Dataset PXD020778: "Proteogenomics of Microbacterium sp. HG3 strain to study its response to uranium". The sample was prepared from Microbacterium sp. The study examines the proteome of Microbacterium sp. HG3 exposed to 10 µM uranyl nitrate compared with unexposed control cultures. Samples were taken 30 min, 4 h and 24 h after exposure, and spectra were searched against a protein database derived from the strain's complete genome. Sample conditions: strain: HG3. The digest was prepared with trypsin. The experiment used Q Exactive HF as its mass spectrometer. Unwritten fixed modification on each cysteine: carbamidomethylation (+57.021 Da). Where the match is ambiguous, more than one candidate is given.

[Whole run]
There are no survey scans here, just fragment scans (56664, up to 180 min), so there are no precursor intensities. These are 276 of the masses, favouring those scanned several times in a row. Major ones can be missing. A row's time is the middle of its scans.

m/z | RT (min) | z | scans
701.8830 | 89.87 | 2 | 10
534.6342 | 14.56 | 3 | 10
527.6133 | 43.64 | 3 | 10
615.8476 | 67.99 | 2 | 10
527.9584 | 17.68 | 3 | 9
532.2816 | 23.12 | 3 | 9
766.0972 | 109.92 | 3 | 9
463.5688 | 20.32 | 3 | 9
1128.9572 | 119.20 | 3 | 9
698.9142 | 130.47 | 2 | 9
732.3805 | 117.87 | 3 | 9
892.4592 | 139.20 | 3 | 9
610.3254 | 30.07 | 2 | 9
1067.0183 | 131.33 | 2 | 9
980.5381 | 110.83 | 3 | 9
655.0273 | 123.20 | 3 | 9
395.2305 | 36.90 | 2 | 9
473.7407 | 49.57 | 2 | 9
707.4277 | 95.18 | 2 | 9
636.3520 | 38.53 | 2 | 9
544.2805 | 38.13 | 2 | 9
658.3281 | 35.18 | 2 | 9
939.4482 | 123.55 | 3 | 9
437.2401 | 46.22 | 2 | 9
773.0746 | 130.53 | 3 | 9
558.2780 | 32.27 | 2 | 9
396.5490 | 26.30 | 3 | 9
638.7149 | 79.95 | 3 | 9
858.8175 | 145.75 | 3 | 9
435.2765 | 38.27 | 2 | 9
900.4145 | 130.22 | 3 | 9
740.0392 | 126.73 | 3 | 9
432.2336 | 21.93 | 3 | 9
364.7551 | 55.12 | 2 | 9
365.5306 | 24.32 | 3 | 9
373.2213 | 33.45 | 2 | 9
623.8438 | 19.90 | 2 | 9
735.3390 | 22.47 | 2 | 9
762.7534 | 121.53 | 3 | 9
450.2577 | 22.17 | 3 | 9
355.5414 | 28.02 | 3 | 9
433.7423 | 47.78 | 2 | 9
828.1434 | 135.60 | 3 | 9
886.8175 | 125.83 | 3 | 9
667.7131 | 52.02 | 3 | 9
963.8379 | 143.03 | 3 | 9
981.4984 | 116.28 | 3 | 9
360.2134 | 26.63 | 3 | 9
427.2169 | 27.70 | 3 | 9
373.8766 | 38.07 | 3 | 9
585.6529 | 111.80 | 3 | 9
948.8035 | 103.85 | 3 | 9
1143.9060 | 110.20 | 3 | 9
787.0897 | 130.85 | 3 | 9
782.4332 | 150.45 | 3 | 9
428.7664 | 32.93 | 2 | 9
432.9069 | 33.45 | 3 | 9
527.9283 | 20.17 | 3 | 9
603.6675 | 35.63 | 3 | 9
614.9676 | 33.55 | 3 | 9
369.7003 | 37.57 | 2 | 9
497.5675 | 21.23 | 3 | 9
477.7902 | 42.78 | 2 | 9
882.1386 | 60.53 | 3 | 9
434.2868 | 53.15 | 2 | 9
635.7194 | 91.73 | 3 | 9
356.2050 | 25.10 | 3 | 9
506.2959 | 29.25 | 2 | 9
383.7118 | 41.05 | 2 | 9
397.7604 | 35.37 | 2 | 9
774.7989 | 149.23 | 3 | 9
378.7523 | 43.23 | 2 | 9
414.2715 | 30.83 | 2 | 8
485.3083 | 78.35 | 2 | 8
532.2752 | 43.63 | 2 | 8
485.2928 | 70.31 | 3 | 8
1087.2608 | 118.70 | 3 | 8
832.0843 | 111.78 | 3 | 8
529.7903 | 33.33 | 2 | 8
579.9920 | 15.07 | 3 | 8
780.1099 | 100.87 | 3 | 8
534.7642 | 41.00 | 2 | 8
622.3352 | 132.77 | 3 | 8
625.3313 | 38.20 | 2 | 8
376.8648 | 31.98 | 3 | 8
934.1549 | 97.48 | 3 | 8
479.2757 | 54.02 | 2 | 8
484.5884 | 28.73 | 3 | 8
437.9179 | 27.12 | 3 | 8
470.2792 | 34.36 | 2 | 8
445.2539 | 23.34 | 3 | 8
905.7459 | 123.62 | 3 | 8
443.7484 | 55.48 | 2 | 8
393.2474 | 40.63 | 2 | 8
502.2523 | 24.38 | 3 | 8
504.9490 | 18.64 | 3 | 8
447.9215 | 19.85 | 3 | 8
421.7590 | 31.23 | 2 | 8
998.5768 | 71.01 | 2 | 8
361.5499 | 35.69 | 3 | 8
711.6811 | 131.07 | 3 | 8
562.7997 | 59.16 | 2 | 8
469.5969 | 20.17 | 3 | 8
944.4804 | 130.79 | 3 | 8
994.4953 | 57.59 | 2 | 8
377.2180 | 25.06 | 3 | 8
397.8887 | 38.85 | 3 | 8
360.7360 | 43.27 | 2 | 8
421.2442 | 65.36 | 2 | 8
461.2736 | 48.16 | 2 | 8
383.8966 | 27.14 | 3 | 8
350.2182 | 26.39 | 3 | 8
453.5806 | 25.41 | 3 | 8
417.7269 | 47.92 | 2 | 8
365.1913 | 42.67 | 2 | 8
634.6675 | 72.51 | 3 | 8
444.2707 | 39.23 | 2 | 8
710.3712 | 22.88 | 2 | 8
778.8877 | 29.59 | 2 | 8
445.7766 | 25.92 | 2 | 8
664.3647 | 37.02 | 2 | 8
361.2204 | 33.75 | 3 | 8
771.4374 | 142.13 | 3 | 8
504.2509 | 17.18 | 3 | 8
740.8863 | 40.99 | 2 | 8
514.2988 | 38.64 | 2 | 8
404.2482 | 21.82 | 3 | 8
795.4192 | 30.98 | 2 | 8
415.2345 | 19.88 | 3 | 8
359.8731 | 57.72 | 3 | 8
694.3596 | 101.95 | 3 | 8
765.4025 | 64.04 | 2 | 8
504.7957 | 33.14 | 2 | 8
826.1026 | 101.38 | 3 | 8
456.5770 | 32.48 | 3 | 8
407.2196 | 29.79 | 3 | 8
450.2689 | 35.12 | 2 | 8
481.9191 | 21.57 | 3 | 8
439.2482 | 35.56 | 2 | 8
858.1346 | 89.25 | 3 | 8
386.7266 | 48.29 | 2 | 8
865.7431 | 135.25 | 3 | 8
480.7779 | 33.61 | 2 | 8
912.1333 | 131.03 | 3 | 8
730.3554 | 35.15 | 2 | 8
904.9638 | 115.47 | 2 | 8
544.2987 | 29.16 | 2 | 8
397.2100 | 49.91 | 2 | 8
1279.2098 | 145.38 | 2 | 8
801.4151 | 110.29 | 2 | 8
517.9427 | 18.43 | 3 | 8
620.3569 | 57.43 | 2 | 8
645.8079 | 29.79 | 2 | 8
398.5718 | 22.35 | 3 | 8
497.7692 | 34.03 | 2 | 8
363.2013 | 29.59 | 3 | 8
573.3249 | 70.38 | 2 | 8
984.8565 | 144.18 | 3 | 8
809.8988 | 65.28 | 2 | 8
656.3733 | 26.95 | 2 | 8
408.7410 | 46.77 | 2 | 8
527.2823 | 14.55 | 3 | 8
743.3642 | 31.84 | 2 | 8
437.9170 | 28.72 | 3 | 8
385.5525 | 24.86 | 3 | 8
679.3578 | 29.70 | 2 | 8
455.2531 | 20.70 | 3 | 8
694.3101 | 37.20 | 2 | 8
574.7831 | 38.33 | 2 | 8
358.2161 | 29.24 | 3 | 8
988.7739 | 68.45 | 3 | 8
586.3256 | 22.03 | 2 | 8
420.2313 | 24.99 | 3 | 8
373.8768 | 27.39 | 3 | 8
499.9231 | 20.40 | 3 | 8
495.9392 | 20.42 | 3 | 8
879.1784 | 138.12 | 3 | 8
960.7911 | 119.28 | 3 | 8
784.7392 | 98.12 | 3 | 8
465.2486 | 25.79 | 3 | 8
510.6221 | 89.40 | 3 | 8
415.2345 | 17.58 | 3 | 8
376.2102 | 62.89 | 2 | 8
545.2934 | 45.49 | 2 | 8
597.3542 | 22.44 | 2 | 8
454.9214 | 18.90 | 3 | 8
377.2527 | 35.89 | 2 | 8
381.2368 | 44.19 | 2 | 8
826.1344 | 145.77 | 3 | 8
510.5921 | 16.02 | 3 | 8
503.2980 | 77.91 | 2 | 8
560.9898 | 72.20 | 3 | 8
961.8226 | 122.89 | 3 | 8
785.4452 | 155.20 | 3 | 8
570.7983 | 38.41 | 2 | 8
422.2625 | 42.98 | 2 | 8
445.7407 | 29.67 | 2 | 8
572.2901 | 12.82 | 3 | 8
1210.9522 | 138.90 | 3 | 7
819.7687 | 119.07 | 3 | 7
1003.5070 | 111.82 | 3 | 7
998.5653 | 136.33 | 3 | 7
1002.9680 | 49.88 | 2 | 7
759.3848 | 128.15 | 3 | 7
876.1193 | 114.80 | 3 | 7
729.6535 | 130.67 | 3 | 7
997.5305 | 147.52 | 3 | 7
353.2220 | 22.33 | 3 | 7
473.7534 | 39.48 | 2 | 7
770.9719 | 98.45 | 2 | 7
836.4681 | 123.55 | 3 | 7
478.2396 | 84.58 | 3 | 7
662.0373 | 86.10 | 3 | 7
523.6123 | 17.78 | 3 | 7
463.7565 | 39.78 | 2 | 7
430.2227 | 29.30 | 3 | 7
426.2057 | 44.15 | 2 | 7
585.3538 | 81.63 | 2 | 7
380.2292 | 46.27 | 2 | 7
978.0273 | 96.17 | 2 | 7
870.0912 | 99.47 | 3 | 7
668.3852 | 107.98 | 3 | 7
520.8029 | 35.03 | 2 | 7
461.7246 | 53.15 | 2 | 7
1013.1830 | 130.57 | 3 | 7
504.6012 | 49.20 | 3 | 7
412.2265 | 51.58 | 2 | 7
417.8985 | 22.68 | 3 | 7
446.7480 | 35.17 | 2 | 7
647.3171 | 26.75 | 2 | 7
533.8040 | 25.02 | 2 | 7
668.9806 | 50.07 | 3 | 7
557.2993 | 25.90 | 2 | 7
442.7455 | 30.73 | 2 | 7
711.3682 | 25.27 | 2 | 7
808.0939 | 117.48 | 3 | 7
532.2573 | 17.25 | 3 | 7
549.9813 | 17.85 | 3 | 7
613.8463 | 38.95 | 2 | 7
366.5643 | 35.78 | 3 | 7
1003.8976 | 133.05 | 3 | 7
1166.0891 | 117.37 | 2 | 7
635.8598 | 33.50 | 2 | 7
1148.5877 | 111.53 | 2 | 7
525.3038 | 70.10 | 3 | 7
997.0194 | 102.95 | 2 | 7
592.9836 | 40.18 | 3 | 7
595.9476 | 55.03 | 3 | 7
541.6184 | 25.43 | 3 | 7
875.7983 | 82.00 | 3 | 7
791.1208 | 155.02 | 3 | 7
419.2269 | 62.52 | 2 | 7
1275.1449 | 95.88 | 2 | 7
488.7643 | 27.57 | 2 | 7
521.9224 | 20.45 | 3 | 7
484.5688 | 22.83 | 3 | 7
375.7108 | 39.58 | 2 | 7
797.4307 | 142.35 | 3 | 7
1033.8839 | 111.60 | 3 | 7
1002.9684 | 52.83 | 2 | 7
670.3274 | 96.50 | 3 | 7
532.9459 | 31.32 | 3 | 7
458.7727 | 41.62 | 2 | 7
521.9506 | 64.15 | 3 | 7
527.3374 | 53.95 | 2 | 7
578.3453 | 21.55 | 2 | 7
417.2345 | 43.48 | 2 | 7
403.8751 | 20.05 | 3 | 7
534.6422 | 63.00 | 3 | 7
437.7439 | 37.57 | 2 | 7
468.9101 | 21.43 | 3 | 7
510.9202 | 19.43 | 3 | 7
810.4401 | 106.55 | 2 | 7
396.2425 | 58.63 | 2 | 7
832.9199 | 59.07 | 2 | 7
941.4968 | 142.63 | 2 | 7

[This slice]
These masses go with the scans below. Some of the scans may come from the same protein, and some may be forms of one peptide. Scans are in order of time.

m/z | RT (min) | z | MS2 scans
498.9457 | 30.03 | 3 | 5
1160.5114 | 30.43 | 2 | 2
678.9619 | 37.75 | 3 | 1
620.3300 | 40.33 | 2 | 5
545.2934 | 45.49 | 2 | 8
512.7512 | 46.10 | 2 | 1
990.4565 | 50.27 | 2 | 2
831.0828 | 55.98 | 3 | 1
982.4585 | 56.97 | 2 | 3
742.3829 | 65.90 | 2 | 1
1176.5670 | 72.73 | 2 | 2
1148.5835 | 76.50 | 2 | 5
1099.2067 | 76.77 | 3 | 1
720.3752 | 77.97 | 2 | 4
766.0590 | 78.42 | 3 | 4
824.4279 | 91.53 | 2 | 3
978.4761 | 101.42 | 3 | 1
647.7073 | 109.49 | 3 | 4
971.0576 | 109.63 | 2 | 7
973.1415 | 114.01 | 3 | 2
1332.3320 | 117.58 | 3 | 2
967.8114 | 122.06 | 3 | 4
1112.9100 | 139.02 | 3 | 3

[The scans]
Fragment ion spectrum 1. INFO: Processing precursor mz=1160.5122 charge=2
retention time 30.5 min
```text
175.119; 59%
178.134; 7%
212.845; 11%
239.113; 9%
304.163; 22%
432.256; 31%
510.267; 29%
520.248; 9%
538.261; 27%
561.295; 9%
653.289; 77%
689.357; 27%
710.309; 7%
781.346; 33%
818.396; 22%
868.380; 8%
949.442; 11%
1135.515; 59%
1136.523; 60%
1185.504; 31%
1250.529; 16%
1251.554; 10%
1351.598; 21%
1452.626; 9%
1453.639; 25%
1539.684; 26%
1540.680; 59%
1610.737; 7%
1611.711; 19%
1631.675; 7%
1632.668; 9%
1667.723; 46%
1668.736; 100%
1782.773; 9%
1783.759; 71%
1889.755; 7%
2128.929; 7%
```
Explained peaks: {"y1": 175.119, "y2": 304.163, "y3": 432.256, "y4": 561.295, "y5": 689.357, "y6": 818.396, "y7": 949.442, "y8": 1135.515, "y9": 1250.529, "y10": 1351.598, "y11": 1452.626, "y12": 1539.684, "y13": 1610.737, "y14": 1667.723, "y15": 1782.773, "b5": 538.261, "b6": 653.289, "b7": 710.309, "b8": 781.346, "b9": 868.380, "b12": 1185.504, "b15": 1631.675, "b5-H2O": 520.248, "a5": 510.267, "int. TH": 239.113, "y8 13C": 1136.523, "b15 13C": 1632.668}
Potential peptides:
1) LGETHDGASTTDWMEQEKER [99%]
Source protein: Elongation factor G (fusA, A0A4Y4B0X9, Microbacterium maritypicum)

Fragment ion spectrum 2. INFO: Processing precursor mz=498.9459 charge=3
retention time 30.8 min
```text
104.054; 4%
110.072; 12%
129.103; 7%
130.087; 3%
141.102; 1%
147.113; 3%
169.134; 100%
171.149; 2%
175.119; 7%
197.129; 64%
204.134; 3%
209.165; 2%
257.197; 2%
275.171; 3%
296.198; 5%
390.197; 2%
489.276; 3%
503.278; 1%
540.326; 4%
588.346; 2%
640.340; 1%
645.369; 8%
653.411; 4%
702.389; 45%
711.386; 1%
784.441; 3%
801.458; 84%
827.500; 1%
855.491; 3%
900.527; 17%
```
Explained peaks: {"y1": 147.113, "y2": 204.134, "y3": 275.171, "y4": 390.197, "y5": 503.278, "y6": 640.340, "y7": 711.386, "b5": 540.326, "b6": 653.411, "b7": 784.441, "b8": 855.491, "y1-H2O": 129.103, "y1-NH3": 130.087, "immonium M": 104.054, "immonium H": 110.072}
Potential peptides:
1) VRNIGIMAHIDAGK [90%]
Source protein: Elongation factor G (fusA, A0A4Y4B0X9, Microbacterium maritypicum)

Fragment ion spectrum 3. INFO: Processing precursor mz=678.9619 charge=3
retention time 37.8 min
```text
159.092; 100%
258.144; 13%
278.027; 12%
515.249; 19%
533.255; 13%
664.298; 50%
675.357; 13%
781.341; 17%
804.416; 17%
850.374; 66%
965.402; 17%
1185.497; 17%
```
Compared with scan 1, the neutral mass is about 285.15 Da lighter. Shared peaks include that scan's b8 and b12. Moved by the same mass: scan 1's y6 to 533.255 (y4 here), y7 to 664.298 (y5 here), y8 to 850.374 (y6 here), y9 to 965.402 (y7 here).
Explained peaks: {"y4": 533.255, "y5": 664.298, "y6": 850.374, "y7": 965.402, "b8": 781.341, "b12": 1185.497, "y2-H2O": 258.144, "y4-H2O": 515.249, "immonium W": 159.092}
Potential peptides:
1) LGETHDGASTTDWMEQEK [90%]
Source protein: Elongation factor G (fusA, A0A4Y4B0X9, Microbacterium maritypicum)

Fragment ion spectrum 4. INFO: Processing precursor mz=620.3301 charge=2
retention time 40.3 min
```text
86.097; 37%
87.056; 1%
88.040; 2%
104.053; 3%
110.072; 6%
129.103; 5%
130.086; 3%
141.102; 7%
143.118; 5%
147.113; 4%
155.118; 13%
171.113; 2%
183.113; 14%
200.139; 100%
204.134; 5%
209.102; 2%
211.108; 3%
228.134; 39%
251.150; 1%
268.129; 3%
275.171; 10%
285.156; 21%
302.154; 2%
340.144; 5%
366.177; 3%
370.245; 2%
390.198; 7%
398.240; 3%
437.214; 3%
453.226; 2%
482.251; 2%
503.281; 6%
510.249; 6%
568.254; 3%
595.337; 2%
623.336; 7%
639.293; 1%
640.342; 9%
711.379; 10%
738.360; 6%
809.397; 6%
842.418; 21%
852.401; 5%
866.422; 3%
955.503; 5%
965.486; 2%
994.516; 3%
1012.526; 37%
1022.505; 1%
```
Relative to scan 2, the neutral mass is about 255.17 Da lighter. Shared peaks include scan 2's y1, y2, y3, y4, y5, y6 and y7. Moved by the same mass: scan 2's b5 to 285.156 (b3 here), b6 to 398.240 (b4 here).
Explained peaks: {"y1": 147.113, "y2": 204.134, "y3": 275.171, "y4": 390.198, "y5": 503.281, "y6": 640.342, "y7": 711.379, "y8": 842.418, "y9": 955.503, "y10": 1012.526, "b2": 228.134, "b3": 285.156, "b4": 398.240, "b9": 965.486, "y1-H2O": 129.103, "y1-NH3": 130.086, "y10-H2O": 994.516, "b2-NH3": 211.108, "b3-NH3": 268.129, "b10-NH3(2+)": 510.249, "a1": 87.056, "a2": 200.139, "a4": 370.245, "int. IG-CO": 143.118, "int. IG": 171.113, "int. AH": 209.102, "int. HI": 251.150, "int. GIM": 302.154, "int. MAH": 340.144, "int. HID": 366.177, "int. AHID": 437.214, "int. IMAH": 453.226, "immonium L/I": 86.097, "immonium D": 88.040, "immonium M": 104.053, "immonium H": 110.072}
Potential peptides:
1) NIGIMAHIDAGK [99%]
Source protein: Elongation factor G (fusA, A0A4Y4B0X9, Microbacterium maritypicum)

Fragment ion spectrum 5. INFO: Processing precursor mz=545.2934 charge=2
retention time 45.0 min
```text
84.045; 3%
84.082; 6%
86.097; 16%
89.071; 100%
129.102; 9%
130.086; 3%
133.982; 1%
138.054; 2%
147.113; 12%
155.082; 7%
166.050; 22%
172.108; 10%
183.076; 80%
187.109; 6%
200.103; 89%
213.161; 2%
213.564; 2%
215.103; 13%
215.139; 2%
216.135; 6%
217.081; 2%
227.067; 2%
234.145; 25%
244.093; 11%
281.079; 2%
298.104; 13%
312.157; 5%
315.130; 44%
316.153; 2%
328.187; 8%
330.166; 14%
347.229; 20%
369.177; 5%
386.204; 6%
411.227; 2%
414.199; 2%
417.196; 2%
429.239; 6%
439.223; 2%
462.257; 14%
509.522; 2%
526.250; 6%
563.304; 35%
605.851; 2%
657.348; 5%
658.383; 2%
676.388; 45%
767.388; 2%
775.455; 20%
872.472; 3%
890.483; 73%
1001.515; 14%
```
Explained peaks: {"y1": 147.113, "y2": 234.145, "y3": 347.229, "y4": 462.257, "y5": 563.304, "y6": 676.388, "y7": 775.455, "y8": 890.483, "b2": 200.103, "b3": 315.130, "b4": 414.199, "y1-H2O": 129.102, "y1-NH3": 130.086, "y2-H2O": 216.135, "y6-H2O": 658.383, "y8-H2O": 872.472, "y9-NH3": 1001.515, "b2-NH3": 183.076, "b3-NH3": 298.104, "a2": 172.108, "a4": 386.204, "int. DV-CO": 187.109, "int. VL": 213.161, "int. DV": 215.103, "int. LT": 215.139, "int. TD": 217.081, "int. QD": 244.093, "int. LTD-H2O": 312.157, "int. DLS": 316.153, "int. DVL": 328.187, "int. LTD": 330.166, "int. TDLS": 417.196, "immonium Q-NH3": 84.045, "immonium K-NH3": 84.082, "immonium L/I": 86.097}
Potential peptides:
1) AQDVLTDLSK [99%]
Source protein: Elongation factor G (fusA, A0A4Y4B0X9, Microbacterium maritypicum)

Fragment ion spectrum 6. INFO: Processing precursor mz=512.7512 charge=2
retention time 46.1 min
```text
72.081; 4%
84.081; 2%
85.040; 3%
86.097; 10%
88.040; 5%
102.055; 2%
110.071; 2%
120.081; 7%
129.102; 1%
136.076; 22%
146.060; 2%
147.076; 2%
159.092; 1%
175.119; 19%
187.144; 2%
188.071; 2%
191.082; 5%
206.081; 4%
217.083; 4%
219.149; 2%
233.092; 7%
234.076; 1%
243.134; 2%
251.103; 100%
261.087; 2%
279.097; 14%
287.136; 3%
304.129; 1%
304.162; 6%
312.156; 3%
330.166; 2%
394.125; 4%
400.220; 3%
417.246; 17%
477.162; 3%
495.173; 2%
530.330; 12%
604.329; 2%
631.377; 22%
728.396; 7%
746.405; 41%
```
Explained peaks: {"y1": 175.119, "y2": 304.162, "y3": 417.246, "y4": 530.330, "y5": 631.377, "y6": 746.405, "b2": 279.097, "b3": 394.125, "b4": 495.173, "y2-NH3": 287.136, "y3-NH3": 400.220, "y6-H2O": 728.396, "b2-H2O": 261.087, "b4-H2O": 477.162, "a1": 88.040, "a2": 251.103, "int. DT": 217.083, "int. IE": 243.134, "int. DTI-H2O": 312.156, "int. DTI": 330.166, "immonium L/I": 86.097, "immonium E": 102.055, "immonium Y": 136.076}
Potential peptides:
1) DYDTIIER [99%]
Source protein: Elongation factor G (fusA, A0A4Y4B0X9, Microbacterium maritypicum)

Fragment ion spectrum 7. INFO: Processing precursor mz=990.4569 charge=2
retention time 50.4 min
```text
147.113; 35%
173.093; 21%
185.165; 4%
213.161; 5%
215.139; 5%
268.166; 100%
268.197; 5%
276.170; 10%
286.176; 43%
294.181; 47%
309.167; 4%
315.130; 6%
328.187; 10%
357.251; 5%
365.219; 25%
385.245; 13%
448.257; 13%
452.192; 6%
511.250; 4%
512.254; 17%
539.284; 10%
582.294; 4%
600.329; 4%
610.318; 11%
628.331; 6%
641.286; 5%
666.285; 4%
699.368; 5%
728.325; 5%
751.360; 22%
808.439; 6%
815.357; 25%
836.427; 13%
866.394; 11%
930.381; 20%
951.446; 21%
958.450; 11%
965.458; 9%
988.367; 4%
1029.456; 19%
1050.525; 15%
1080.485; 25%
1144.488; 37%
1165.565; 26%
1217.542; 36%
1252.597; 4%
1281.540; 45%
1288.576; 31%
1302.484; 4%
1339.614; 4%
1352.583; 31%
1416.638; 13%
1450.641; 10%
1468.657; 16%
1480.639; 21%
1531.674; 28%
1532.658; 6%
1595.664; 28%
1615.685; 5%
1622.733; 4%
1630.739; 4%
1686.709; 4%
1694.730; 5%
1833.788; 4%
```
Explained peaks: {"y1": 147.113, "y2": 294.181, "y3": 365.219, "y4": 512.254, "y6": 728.325, "y7": 815.357, "y8": 930.381, "y9": 1029.456, "y10": 1144.488, "y11": 1281.540, "y12": 1352.583, "y14": 1480.639, "y15": 1595.664, "y16": 1694.730, "b2": 173.093, "b3": 286.176, "b4": 385.245, "b7": 628.331, "b8": 699.368, "b9": 836.427, "b10": 951.446, "b11": 1050.525, "b14": 1339.614, "b15": 1468.657, "b16": 1615.685, "b18": 1833.788, "y2-H2O": 276.170, "y4-CH4SO": 448.257, "y7-CH4SO": 751.360, "y8-CH4SO": 866.394, "y9-CH4SO": 965.458, "y10-CH4SO": 1080.485, "y11-CH4SO": 1217.542, "y12-CH4SO": 1288.576, "y14-CH4SO": 1416.638, "y15-CH4SO": 1531.674, "y16-CH4SO": 1630.739, "b3-H2O": 268.166, "b6-H2O": 539.284, "b7-H2O": 610.318, "b15-H2O": 1450.641, "b17-CH4SO": 1622.733, "a4": 357.251, "p-CH4SO(2+)": 958.450, "int. IV-CO": 185.165, "int. IV": 213.161, "int. TI": 215.139, "int. DGAA": 315.130, "int. IVD": 328.187}
Potential peptides:
1) ATIVDGAAHDVDSSEM[Oxidation]AFK [99%]
Source protein: Elongation factor G (fusA, A0A4Y4B0X9, Microbacterium maritypicum)

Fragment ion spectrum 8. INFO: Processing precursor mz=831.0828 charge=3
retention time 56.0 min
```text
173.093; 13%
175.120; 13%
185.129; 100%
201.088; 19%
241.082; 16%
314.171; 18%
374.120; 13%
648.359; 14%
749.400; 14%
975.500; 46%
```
Explained peaks: {"y6": 648.359, "y7": 749.400, "y9": 975.500, "b2": 185.129, "b3": 314.171, "int. AE-CO": 173.093, "int. AE": 201.088, "int. EED": 374.120}
Potential peptides:
1) LAEEDPTFRTELNPETGQ[Deamidated]TTIK [55%]
Source protein: Elongation factor G (fusA, A0A4Y4B0X9, Microbacterium maritypicum), if the peptide is right

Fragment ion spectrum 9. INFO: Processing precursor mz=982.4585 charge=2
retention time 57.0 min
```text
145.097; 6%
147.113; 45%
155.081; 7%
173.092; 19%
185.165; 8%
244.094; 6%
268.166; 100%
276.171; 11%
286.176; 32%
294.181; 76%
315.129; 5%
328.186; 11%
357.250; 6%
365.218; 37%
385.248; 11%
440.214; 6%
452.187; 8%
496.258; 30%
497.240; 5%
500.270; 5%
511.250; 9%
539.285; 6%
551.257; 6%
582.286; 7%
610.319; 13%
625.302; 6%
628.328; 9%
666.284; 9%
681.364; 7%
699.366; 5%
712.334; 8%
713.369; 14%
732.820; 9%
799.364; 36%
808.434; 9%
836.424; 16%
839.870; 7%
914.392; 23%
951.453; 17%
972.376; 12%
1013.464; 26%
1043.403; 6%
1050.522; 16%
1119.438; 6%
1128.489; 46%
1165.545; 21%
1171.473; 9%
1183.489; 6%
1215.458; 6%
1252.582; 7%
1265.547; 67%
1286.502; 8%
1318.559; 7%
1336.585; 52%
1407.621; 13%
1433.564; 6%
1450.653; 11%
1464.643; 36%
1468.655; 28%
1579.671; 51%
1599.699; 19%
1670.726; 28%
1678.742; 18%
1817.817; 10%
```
Against scan 7, the neutral mass is about 16.00 Da lighter. Shared peaks include that scan's b8, b9, b10, b11, b15, y1, y2 and y3. Moved by the same mass: that scan's b16 to 1599.699, b18 to 1817.817, y4 to 496.258, y6 to 712.334, y7 to 799.364.
Explained peaks: {"y1": 147.113, "y2": 294.181, "y3": 365.218, "y4": 496.258, "y5": 625.302, "y6": 712.334, "y7": 799.364, "y8": 914.392, "y9": 1013.464, "y10": 1128.489, "y11": 1265.547, "y12": 1336.585, "y13": 1407.621, "y14": 1464.643, "y14(2+)": 732.820, "y15": 1579.671, "y16": 1678.742, "y16(2+)": 839.870, "b2": 173.092, "b3": 286.176, "b4": 385.248, "b5": 500.270, "b7": 628.328, "b8": 699.366, "b9": 836.424, "b10": 951.453, "b11": 1050.522, "b12": 1165.545, "b13": 1252.582, "b15": 1468.655, "b16": 1599.699, "b17": 1670.726, "b18": 1817.817, "y2-H2O": 276.171, "b2-H2O": 155.081, "b3-H2O": 268.166, "b6-H2O": 539.285, "b7-H2O": 610.319, "b15-H2O": 1450.653, "a2": 145.097, "a4": 357.250, "a9": 808.434, "int. DGA": 244.094, "int. DGAA": 315.129, "int. IVD": 328.186}
Potential peptides:
1) ATIVDGAAHDVDSSEMAFK [99%]
Source protein: Elongation factor G (fusA, A0A4Y4B0X9, Microbacterium maritypicum)

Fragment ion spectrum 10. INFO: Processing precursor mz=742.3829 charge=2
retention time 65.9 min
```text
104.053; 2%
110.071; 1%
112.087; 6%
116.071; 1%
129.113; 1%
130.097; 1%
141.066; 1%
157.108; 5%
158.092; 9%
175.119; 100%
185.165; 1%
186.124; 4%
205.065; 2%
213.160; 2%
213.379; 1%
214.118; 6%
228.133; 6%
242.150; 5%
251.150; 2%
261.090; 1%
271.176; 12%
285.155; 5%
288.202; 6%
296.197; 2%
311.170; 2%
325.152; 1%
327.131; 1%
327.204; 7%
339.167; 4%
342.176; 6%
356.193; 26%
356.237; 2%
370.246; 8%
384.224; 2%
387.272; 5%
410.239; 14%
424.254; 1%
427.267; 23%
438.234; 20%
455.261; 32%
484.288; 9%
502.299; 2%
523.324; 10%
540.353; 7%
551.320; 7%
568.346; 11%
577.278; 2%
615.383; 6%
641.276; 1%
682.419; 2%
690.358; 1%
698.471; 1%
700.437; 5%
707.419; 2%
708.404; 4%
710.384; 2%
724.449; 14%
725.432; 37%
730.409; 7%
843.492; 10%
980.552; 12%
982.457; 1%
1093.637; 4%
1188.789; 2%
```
Explained peaks: {"y1": 175.119, "y4": 502.299, "y5": 615.383, "y6": 730.409, "y7": 843.492, "y8": 980.552, "y9": 1093.637, "b2": 205.065, "b6": 641.276, "b9": 982.457, "y1-H2O": 157.108, "y1-NH3": 158.092, "y4-H2O": 484.288, "b2-CH4SO": 141.066, "b4-CH4SO": 327.131, "b7-CH4SO": 690.358, "p-CH4SO(2+)": 710.384, "immonium M": 104.053, "immonium H": 110.071, "immonium R-NH3": 112.087, "immonium R": 129.113}
Potential peptides:
1) GM[Oxidation]GELHLDILVDR [99%]
Source protein: Elongation factor G (fusA, A0A4Y4B0X9, Microbacterium maritypicum)

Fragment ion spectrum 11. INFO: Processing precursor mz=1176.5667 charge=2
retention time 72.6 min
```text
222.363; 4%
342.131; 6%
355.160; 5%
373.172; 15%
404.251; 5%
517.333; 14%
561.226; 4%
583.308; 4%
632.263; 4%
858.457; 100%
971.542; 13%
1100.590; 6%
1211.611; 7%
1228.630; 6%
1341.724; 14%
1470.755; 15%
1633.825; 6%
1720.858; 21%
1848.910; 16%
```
Explained peaks: {"y3": 404.251, "y4": 517.333, "y7": 858.457, "y8": 971.542, "y9": 1100.590, "y10": 1228.630, "y11": 1341.724, "y12": 1470.755, "y13": 1633.825, "y14": 1720.858, "y16": 1848.910, "b4": 373.172, "b6": 561.226, "b7": 632.263, "y10-NH3": 1211.611, "b4-H2O": 355.160, "int. PED": 342.131, "int. PEDLK": 583.308}
Potential peptides:
1) GDVTMGASYEIQEIPEDLKEK [99%]
Source protein: Elongation factor G (fusA, A0A4Y4B0X9, Microbacterium maritypicum)

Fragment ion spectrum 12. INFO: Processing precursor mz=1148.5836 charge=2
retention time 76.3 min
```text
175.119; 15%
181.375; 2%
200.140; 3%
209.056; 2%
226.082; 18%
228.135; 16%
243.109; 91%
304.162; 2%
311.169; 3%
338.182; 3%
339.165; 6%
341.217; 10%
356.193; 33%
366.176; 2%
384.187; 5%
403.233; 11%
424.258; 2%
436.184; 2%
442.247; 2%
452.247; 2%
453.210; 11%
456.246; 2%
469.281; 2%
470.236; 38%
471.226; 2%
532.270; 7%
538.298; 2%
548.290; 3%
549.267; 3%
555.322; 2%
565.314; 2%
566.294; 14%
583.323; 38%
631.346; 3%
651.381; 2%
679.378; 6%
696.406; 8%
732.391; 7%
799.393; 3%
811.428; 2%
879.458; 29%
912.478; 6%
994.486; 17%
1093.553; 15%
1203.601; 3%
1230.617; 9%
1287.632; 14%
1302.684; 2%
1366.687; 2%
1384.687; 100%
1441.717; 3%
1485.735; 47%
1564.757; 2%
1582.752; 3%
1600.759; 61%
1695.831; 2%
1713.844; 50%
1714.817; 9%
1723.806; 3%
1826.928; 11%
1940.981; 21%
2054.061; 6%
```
Explained peaks: {"y1": 175.119, "y2": 304.162, "y3": 403.233, "y4": 532.270, "y5": 631.346, "y6": 732.391, "y7": 879.458, "y8": 994.486, "y9": 1093.553, "y10": 1230.617, "y11": 1287.632, "y12": 1384.687, "y13": 1485.735, "y14": 1600.759, "y15": 1713.844, "y16": 1826.928, "y17": 1940.981, "y18": 2054.061, "b2": 243.109, "b3": 356.193, "b4": 470.236, "b5": 583.323, "b6": 696.406, "b7": 811.428, "b8": 912.478, "b11": 1203.601, "b12": 1302.684, "y12-H2O": 1366.687, "y14-H2O": 1582.752, "y15-H2O": 1695.831, "b2-NH3": 226.082, "b3-H2O": 338.182, "b3-NH3": 339.165, "b4-NH3": 453.210, "b5-H2O": 565.314, "b5-NH3": 566.294, "b6-NH3": 679.378, "a5": 555.322, "int. IN-CO": 200.140, "int. IN": 228.135, "int. INI": 341.217, "int. NIID": 456.246, "int. QINI": 469.281}
Potential peptides:
1) NQINIIDTPGHVDFTVEVER [99%]
Source protein: Elongation factor G (fusA, A0A4Y4B0X9, Microbacterium maritypicum)

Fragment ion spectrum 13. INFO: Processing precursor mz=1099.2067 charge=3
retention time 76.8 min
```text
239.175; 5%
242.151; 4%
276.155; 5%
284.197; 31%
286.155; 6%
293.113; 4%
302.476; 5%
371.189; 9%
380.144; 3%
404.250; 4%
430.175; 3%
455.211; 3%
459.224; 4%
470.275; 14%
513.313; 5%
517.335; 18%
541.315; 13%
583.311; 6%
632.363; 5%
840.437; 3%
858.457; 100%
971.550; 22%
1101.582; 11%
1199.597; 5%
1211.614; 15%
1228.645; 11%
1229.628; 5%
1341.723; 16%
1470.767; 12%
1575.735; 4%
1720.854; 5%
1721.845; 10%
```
Relative to scan 11, the neutral mass is about 943.48 Da heavier. The peaks in common include scan 11's y3, y4, y7, y8, y10, y11, y12 and y14. Shifted by that mass: that scan's b7 to 1575.735 (b16 here).
Explained peaks: {"y2": 276.155, "y3": 404.250, "y4": 517.335, "y5": 632.363, "y7": 858.457, "y8": 971.550, "y10": 1228.645, "y11": 1341.723, "y12": 1470.767, "y14": 1720.854, "b3": 284.197, "b4": 470.275, "b5": 541.315, "b12": 1199.597, "b16": 1575.735, "y7-H2O": 840.437, "y10-NH3": 1211.614, "int. IQ": 242.151, "int. VW": 286.155, "int. YE": 293.113, "int. SYE": 380.144, "int. WAGD": 430.175, "int. IPED": 455.211, "int. PEDLK": 583.311}
Potential peptides:
1) ALVWAGDSKGDVTM[Oxidation]GASYEIQEIPEDLKEK [90%]
Source protein: Elongation factor G (fusA, A0A4Y4B0X9, Microbacterium maritypicum)

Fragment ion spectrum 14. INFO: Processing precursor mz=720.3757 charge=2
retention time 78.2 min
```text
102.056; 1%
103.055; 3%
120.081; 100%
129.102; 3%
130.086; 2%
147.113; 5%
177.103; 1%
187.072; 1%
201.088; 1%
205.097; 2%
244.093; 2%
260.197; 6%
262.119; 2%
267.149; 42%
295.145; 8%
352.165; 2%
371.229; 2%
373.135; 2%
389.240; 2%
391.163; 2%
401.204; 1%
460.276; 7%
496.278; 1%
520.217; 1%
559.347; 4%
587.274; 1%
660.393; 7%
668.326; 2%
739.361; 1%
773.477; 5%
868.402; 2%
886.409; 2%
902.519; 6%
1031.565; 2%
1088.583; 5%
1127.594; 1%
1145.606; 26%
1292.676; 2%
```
Explained peaks: {"y1": 147.113, "y2": 260.197, "y3": 389.240, "y4": 460.276, "y5": 559.347, "y6": 660.393, "y7": 773.477, "y8": 902.519, "y9": 1031.565, "y10": 1088.583, "y11": 1145.606, "y12": 1292.676, "b2": 295.145, "b3": 352.165, "y1-H2O": 129.102, "y1-NH3": 130.086, "y3-H2O": 371.229, "y11-H2O": 1127.594, "b5-H2O": 520.217, "a2": 267.149, "int. FG-CO": 177.103, "int. GE": 187.072, "int. AE": 201.088, "int. FG": 205.097, "int. GGE": 244.093, "int. FGG": 262.119, "int. GGEE": 373.135, "int. FGGE": 391.163, "int. TVAE": 401.204, "immonium E": 102.056, "immonium F": 120.081}
Potential peptides:
1) FFGGEELTVAEIK [99%]
Source protein: Elongation factor G (fusA, A0A4Y4B0X9, Microbacterium maritypicum)

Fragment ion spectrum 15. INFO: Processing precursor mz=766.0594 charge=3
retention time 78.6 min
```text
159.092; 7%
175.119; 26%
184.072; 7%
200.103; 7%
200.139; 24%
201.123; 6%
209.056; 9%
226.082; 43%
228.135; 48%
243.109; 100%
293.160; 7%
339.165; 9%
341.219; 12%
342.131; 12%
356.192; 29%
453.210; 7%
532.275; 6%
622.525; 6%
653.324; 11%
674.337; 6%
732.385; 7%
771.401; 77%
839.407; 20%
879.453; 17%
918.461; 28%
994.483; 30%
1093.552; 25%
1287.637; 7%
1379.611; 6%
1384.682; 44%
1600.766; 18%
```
Same neutral mass as scan 12, in a different charge state, but 2 min later. Recurring here: that scan's y4, y6, y7, y8, y9, y11, y12 and y14.
Explained peaks: {"y1": 175.119, "y4": 532.275, "y6": 732.385, "y7": 879.453, "y8": 994.483, "y9": 1093.552, "y11": 1287.637, "y12": 1384.682, "y14": 1600.766, "b2": 243.109, "b3": 356.192, "b2-NH3": 226.082, "b3-NH3": 339.165, "b4-NH3": 453.210, "int. IN-CO": 200.139, "int. TV": 201.123, "int. IN": 228.135, "int. INI": 341.219}
Potential peptides:
1) NQINIIDTPGHVDFTVEVER [99%]
Source protein: Elongation factor G (fusA, A0A4Y4B0X9, Microbacterium maritypicum)
Likely interfering peptide: SVHLTDWPDEAQFPAADEIR (3+), giving b6 653.324, y7 771.401, b7 839.407, y8 918.461

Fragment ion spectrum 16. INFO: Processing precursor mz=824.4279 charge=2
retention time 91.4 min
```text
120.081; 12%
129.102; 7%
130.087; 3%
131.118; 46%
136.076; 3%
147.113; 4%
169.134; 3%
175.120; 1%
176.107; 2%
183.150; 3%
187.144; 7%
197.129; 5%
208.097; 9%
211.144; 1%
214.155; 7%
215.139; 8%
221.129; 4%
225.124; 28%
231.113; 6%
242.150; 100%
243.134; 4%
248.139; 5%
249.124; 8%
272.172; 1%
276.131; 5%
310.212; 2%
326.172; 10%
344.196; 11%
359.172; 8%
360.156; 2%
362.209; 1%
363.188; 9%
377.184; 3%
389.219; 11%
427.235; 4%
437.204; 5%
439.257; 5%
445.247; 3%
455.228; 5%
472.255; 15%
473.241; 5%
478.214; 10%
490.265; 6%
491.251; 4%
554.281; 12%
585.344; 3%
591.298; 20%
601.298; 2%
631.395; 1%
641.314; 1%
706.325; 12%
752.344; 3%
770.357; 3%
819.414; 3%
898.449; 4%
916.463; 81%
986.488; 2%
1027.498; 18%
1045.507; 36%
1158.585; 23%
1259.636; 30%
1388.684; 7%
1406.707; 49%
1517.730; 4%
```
Explained peaks: {"y1": 147.113, "y3": 363.188, "y4": 478.214, "y5": 591.298, "y6": 706.325, "y7": 819.414, "y8": 916.463, "y9": 1045.507, "y10": 1158.585, "y11": 1259.636, "y12": 1406.707, "b2": 242.150, "b3": 389.219, "b4": 490.265, "y1-H2O": 129.102, "y1-NH3": 130.087, "y8-H2O": 898.449, "y9-H2O": 1027.498, "y12-H2O": 1388.684, "y13-NH3": 1517.730, "b2-NH3": 225.124, "b4-H2O": 472.255, "b4-NH3": 473.241, "b5-H2O": 585.344, "a2": 214.155, "int. PL-CO": 183.150, "int. TI-CO": 187.144, "int. TI-H2O": 197.129, "int. PL": 211.144, "int. TI": 215.139, "int. FT-CO": 221.129, "int. FT-H2O": 231.113, "int. IE": 243.134, "int. FT": 249.124, "int. PLD": 326.172, "int. FTI-H2O": 344.196, "int. QFT-H2O": 359.172, "int. FTI": 362.209, "int. QFT": 377.184, "int. PLDL": 439.257, "int. FTIE": 491.251, "int. PLDLD": 554.281, "int. PLDLDS": 641.314, "immonium F": 120.081}
Potential peptides:
1) IQFTIEPLDLDSEK [99%]
Source protein: Elongation factor G (fusA, A0A4Y4B0X9, Microbacterium maritypicum)

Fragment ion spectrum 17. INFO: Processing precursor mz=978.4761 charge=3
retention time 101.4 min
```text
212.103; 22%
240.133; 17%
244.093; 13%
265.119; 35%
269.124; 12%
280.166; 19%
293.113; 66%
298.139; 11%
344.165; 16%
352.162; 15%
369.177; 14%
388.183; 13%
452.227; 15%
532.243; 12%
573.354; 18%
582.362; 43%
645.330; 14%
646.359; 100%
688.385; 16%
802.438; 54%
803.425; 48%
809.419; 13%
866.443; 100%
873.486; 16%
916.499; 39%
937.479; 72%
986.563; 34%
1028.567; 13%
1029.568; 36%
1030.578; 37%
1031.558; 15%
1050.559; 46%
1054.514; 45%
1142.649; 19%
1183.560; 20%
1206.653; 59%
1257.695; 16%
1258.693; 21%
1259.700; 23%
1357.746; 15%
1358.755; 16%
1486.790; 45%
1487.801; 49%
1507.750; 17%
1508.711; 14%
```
Explained peaks: {"y6": 646.359, "y7": 809.419, "y8": 866.443, "y9": 937.479, "y10": 1050.559, "y12": 1206.653, "b2": 293.113, "y6-CH4SO": 582.362, "y9-CH4SO": 873.486, "y10-CH4SO": 986.563, "y12-CH4SO": 1142.649, "b3-H2O": 388.183, "b5-H2O": 532.243, "b6-H2O": 645.330, "a2": 265.119, "int. QD": 244.093, "int. PM[Oxidation]V": 344.165}
Potential peptides:
1) EYIGSIDAGFQDAM[Oxidation]NVGVLAGYPM[Oxidation]VGVK [90%]
Source protein: Elongation factor G (fusA, A0A4Y4B0X9, Microbacterium maritypicum)

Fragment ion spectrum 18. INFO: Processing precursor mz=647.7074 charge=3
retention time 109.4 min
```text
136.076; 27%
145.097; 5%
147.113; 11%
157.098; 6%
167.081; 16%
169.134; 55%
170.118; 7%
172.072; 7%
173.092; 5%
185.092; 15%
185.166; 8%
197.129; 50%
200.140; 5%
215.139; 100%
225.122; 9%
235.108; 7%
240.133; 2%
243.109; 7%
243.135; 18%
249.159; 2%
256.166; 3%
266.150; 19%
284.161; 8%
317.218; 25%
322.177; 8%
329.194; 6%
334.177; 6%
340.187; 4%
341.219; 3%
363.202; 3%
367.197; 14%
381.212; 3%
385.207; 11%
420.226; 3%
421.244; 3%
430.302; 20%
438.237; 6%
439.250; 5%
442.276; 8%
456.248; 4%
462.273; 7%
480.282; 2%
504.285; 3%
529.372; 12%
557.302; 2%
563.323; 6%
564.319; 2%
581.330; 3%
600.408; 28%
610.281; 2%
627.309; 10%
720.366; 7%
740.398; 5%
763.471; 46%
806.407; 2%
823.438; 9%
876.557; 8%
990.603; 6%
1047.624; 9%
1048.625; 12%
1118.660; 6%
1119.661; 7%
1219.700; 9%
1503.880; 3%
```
Explained peaks: {"y1": 147.113, "y3": 317.218, "y4": 430.302, "y5": 529.372, "y6": 600.408, "y7": 763.471, "y8": 876.557, "y9": 990.603, "y10": 1047.624, "y11": 1118.660, "y12": 1219.700, "b2": 243.135, "b3": 340.187, "b4": 439.250, "b2-H2O": 225.122, "b3-H2O": 322.177, "b4-H2O": 421.244, "a2": 215.139, "int. TA-CO": 145.097, "int. PS-CO": 157.098, "int. PS-H2O": 167.081, "int. PV-CO": 169.134, "int. GN": 172.072, "int. TA": 173.092, "int. PS": 185.092, "int. PV": 197.129, "int. YA": 235.108, "int. AGN": 243.109, "int. VPS-H2O": 266.150, "int. VPS": 284.161, "int. YAV": 334.177, "int. AVIG": 341.219, "int. PVPS": 381.212, "int. PSVT": 385.207, "int. PSVTA": 456.248, "int. PVPSV": 480.282, "int. PVPSVT": 581.330, "immonium Y": 136.076, "y11 13C": 1119.661}
Potential peptides:
1) EIPVPSVTAGNIYAVIGLK [99%]
Source protein: Elongation factor G (fusA, A0A4Y4B0X9, Microbacterium maritypicum)
Likely interfering peptide: LVADATDLPVILYDIPGR (3+), giving y3 329.194, y4 442.276, y5 557.302, y6 720.366

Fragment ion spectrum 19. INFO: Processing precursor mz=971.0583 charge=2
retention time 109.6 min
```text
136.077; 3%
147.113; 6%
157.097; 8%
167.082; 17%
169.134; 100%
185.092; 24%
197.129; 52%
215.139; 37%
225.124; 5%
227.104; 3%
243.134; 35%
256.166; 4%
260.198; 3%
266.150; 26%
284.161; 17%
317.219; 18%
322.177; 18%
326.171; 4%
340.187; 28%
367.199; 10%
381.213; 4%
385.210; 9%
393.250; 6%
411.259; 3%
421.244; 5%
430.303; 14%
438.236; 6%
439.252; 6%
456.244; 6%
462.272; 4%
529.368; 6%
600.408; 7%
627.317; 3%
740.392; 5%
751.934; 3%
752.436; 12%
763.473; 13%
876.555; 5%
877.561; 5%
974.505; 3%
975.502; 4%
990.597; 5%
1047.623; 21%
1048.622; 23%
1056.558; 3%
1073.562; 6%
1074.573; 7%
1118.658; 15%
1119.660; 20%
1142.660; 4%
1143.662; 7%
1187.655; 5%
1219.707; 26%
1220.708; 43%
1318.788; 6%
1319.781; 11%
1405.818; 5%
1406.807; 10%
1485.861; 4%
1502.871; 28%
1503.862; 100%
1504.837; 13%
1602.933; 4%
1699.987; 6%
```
Same neutral mass as scan 18, at another charge and at about the same time. Shared peaks include that scan's y5, y6, y7, y8, y9, y10, y11 and y12.
Explained peaks: {"y1": 147.113, "y2": 260.198, "y3": 317.219, "y4": 430.303, "y5": 529.368, "y6": 600.408, "y7": 763.473, "y8": 876.555, "y9": 990.597, "y10": 1047.623, "y11": 1118.658, "y12": 1219.707, "y14": 1405.818, "y15": 1502.871, "y15(2+)": 751.934, "b2": 243.134, "b3": 340.187, "b4": 439.252, "b2-H2O": 225.124, "b3-H2O": 322.177, "b4-H2O": 421.244, "a2": 215.139, "a4": 411.259, "int. VPS-H2O": 266.150, "int. VPS": 284.161, "int. PVPS": 381.213, "int. PSVT": 385.210, "int. PSVTA": 456.244, "immonium Y": 136.077, "y8 13C": 877.561, "y10 13C": 1048.622, "y11 13C": 1119.660}
Potential peptides:
1) EIPVPSVTAGNIYAVIGLK [99%]
Source protein: Elongation factor G (fusA, A0A4Y4B0X9, Microbacterium maritypicum)

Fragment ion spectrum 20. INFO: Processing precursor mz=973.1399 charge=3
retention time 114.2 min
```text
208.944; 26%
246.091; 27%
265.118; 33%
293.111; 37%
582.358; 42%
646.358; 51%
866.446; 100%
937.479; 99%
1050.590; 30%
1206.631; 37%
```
Compared with scan 17, the neutral mass is about 16.01 Da lighter. The peaks in common include scan 17's b2, y6, y8, y9 and y12.
Explained peaks: {"y6": 646.358, "y8": 866.446, "y9": 937.479, "y12": 1206.631, "b2": 293.111, "y6-CH4SO": 582.358, "a2": 265.118, "int. MN": 246.091}
Potential peptides:
1) EYIGSIDAGFQDAMNVGVLAGYPM[Oxidation]VGVK [60%]
Source protein: Elongation factor G (fusA, A0A4Y4B0X9, Microbacterium maritypicum), if the peptide is right

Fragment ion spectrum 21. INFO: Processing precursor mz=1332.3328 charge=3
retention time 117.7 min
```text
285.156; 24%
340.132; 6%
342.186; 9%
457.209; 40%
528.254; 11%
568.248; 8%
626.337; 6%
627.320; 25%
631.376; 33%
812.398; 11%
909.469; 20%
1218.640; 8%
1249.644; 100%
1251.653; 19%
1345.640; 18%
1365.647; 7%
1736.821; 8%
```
Explained peaks: {"y5": 631.376, "y7": 909.469, "y10": 1249.644, "b3": 285.156, "b6": 626.337, "b8": 812.398, "int. PML": 342.186, "int. PMLD": 457.209, "int. PMLDAV": 627.320}
Potential peptides:
1) GVQPMLDAVVDYLPNPLDVGSIEAHDPKDYDTIIER [60%]
Source protein: Elongation factor G (fusA, A0A4Y4B0X9, Microbacterium maritypicum), if the peptide is right

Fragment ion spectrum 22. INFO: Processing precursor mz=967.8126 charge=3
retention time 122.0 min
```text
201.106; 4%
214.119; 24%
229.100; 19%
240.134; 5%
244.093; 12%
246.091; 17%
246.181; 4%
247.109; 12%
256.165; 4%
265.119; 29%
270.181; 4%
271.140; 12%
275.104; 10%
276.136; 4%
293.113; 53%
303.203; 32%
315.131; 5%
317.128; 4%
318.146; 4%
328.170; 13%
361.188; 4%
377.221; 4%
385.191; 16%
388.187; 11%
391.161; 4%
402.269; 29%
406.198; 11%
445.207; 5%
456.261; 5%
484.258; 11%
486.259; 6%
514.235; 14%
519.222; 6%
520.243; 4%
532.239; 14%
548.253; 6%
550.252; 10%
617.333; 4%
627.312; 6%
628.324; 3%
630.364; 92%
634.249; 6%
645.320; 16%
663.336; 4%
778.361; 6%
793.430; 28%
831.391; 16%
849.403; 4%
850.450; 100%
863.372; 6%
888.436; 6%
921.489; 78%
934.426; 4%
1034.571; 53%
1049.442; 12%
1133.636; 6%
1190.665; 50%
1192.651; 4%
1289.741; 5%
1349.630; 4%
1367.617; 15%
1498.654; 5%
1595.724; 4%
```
Explained peaks: {"y2": 246.181, "y3": 303.203, "y4": 402.269, "y6": 630.364, "y7": 793.430, "y8": 850.450, "y9": 921.489, "y10": 1034.571, "y11": 1133.636, "y12": 1190.665, "y13": 1289.741, "b2": 293.113, "b3": 406.198, "b5": 550.252, "b6": 663.336, "b7": 778.361, "b8": 849.403, "b13": 1367.617, "b14": 1498.654, "b2-H2O": 275.104, "b3-H2O": 388.187, "b4-H2O": 445.207, "b5-H2O": 532.239, "b6-H2O": 645.320, "b8-H2O": 831.391, "a2": 265.119, "int. PM-CO": 201.106, "int. NV": 214.119, "int. PM": 229.100, "int. QD": 244.093, "int. MN": 246.091, "int. VGV": 256.165, "int. GVL": 270.181, "int. NVG": 271.140, "int. FQ": 276.136, "int. QDA": 315.131, "int. AMN": 317.128, "int. GYP": 318.146, "int. PMV": 328.170, "int. PMVG": 385.191, "int. FQD": 391.161, "int. PMVGV": 484.258}
Potential peptides:
1) EYIGSIDAGFQDAMNVGVLAGYPMVGVK [99%]
Source protein: Elongation factor G (fusA, A0A4Y4B0X9, Microbacterium maritypicum)

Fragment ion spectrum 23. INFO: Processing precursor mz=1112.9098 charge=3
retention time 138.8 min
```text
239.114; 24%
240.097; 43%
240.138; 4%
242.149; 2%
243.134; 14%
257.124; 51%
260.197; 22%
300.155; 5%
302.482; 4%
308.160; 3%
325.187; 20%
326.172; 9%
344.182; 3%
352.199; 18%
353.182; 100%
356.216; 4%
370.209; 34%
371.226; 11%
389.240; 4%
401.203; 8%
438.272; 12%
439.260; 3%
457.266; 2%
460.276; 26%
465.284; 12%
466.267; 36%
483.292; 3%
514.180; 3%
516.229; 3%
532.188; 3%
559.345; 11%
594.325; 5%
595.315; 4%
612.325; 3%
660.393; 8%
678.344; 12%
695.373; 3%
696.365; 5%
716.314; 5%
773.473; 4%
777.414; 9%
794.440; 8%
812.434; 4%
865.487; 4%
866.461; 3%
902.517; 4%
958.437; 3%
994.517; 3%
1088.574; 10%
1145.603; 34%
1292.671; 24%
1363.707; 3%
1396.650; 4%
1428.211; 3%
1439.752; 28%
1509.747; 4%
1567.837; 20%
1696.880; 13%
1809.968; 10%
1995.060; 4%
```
Compared with scan 14, this peptide measures about 1896.97 Da heavier. The peaks in common include scan 14's y4, y5, y6, y7, y8, y10, y11 and y12.
Explained peaks: {"y2": 260.197, "y3": 389.240, "y4": 460.276, "y5": 559.345, "y6": 660.393, "y7": 773.473, "y8": 902.517, "y10": 1088.574, "y11": 1145.603, "y12": 1292.671, "y13": 1439.752, "y14": 1567.837, "y15": 1696.880, "y16": 1809.968, "b2": 257.124, "b3": 370.209, "b4": 483.292, "y3-H2O": 371.226, "b2-H2O": 239.114, "b2-NH3": 240.097, "b3-H2O": 352.199, "b3-NH3": 353.182, "b4-H2O": 465.284, "b4-NH3": 466.267, "b5-H2O": 594.325, "b5-NH3": 595.315, "b6-H2O": 695.373, "b6-NH3": 696.365, "b7-H2O": 794.440, "b8-H2O": 865.487, "b8-NH3": 866.461, "b9-H2O": 994.517, "b13-H2O": 1396.650, "b14-H2O": 1509.747, "int. QL": 242.149, "int. LE": 243.134, "int. VAE": 300.155, "int. LET-H2O": 326.172, "int. LET": 344.182, "int. LLE": 356.216, "int. ETVA": 401.203, "int. LLET": 457.266}
Potential peptides:
1) QQLLETVAETDDALLEKFFGGEELTVAEIK [99%]
Source protein: Elongation factor G (fusA, A0A4Y4B0X9, Microbacterium maritypicum)

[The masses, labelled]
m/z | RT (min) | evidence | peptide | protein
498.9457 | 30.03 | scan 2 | VRNIGIMAHIDAGK | fusA
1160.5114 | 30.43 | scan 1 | LGETHDGASTTDWMEQEKER | fusA
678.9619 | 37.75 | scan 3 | LGETHDGASTTDWMEQEK | fusA
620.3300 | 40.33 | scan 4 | NIGIMAHIDAGK | fusA
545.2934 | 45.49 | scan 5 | AQDVLTDLSK | fusA
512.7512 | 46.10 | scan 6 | DYDTIIER | fusA
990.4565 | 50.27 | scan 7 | ATIVDGAAHDVDSSEM[Oxidation]AFK | fusA
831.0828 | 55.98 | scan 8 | LAEEDPTFRTELNPETGQ[Deamidated]TTIK (uncertain) | fusA, if the peptide is right
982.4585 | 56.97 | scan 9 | ATIVDGAAHDVDSSEMAFK | fusA
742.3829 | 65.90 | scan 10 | GM[Oxidation]GELHLDILVDR | fusA
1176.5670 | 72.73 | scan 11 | GDVTMGASYEIQEIPEDLKEK | fusA
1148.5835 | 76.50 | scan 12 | NQINIIDTPGHVDFTVEVER | fusA
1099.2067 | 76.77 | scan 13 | ALVWAGDSKGDVTM[Oxidation]GASYEIQEIPEDLKEK | fusA
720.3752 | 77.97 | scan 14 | FFGGEELTVAEIK | fusA
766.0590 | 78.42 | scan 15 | NQINIIDTPGHVDFTVEVER | fusA
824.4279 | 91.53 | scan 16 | IQFTIEPLDLDSEK | fusA
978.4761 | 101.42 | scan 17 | EYIGSIDAGFQDAM[Oxidation]NVGVLAGYPM[Oxidation]VGVK | fusA
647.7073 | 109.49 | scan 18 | EIPVPSVTAGNIYAVIGLK | fusA
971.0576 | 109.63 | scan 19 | EIPVPSVTAGNIYAVIGLK | fusA
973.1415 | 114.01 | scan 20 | EYIGSIDAGFQDAMNVGVLAGYPM[Oxidation]VGVK (uncertain) | fusA, if the peptide is right
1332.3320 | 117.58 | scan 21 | GVQPMLDAVVDYLPNPLDVGSIEAHDPKDYDTIIER (uncertain) | fusA, if the peptide is right
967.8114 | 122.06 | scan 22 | EYIGSIDAGFQDAMNVGVLAGYPMVGVK | fusA
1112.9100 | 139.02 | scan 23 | QQLLETVAETDDALLEKFFGGEELTVAEIK | fusA

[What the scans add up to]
- Scans 1, 2, 3, 4, 5, 6, 7, 9, 10, 11, 12, 13, 14, 15, 16, 17, 18, 19, 22 and 23: 16 peptides of Elongation factor G (fusA, A0A4Y4B0X9, Microbacterium maritypicum). These scans cover residues 2-25, 42-61, 77-96, 185-214, 220-249, 302-309, 371-389, 460-472, 518-531 and 547-593 of its 704 residues. Scans 8, 20 and 21 may belong here too.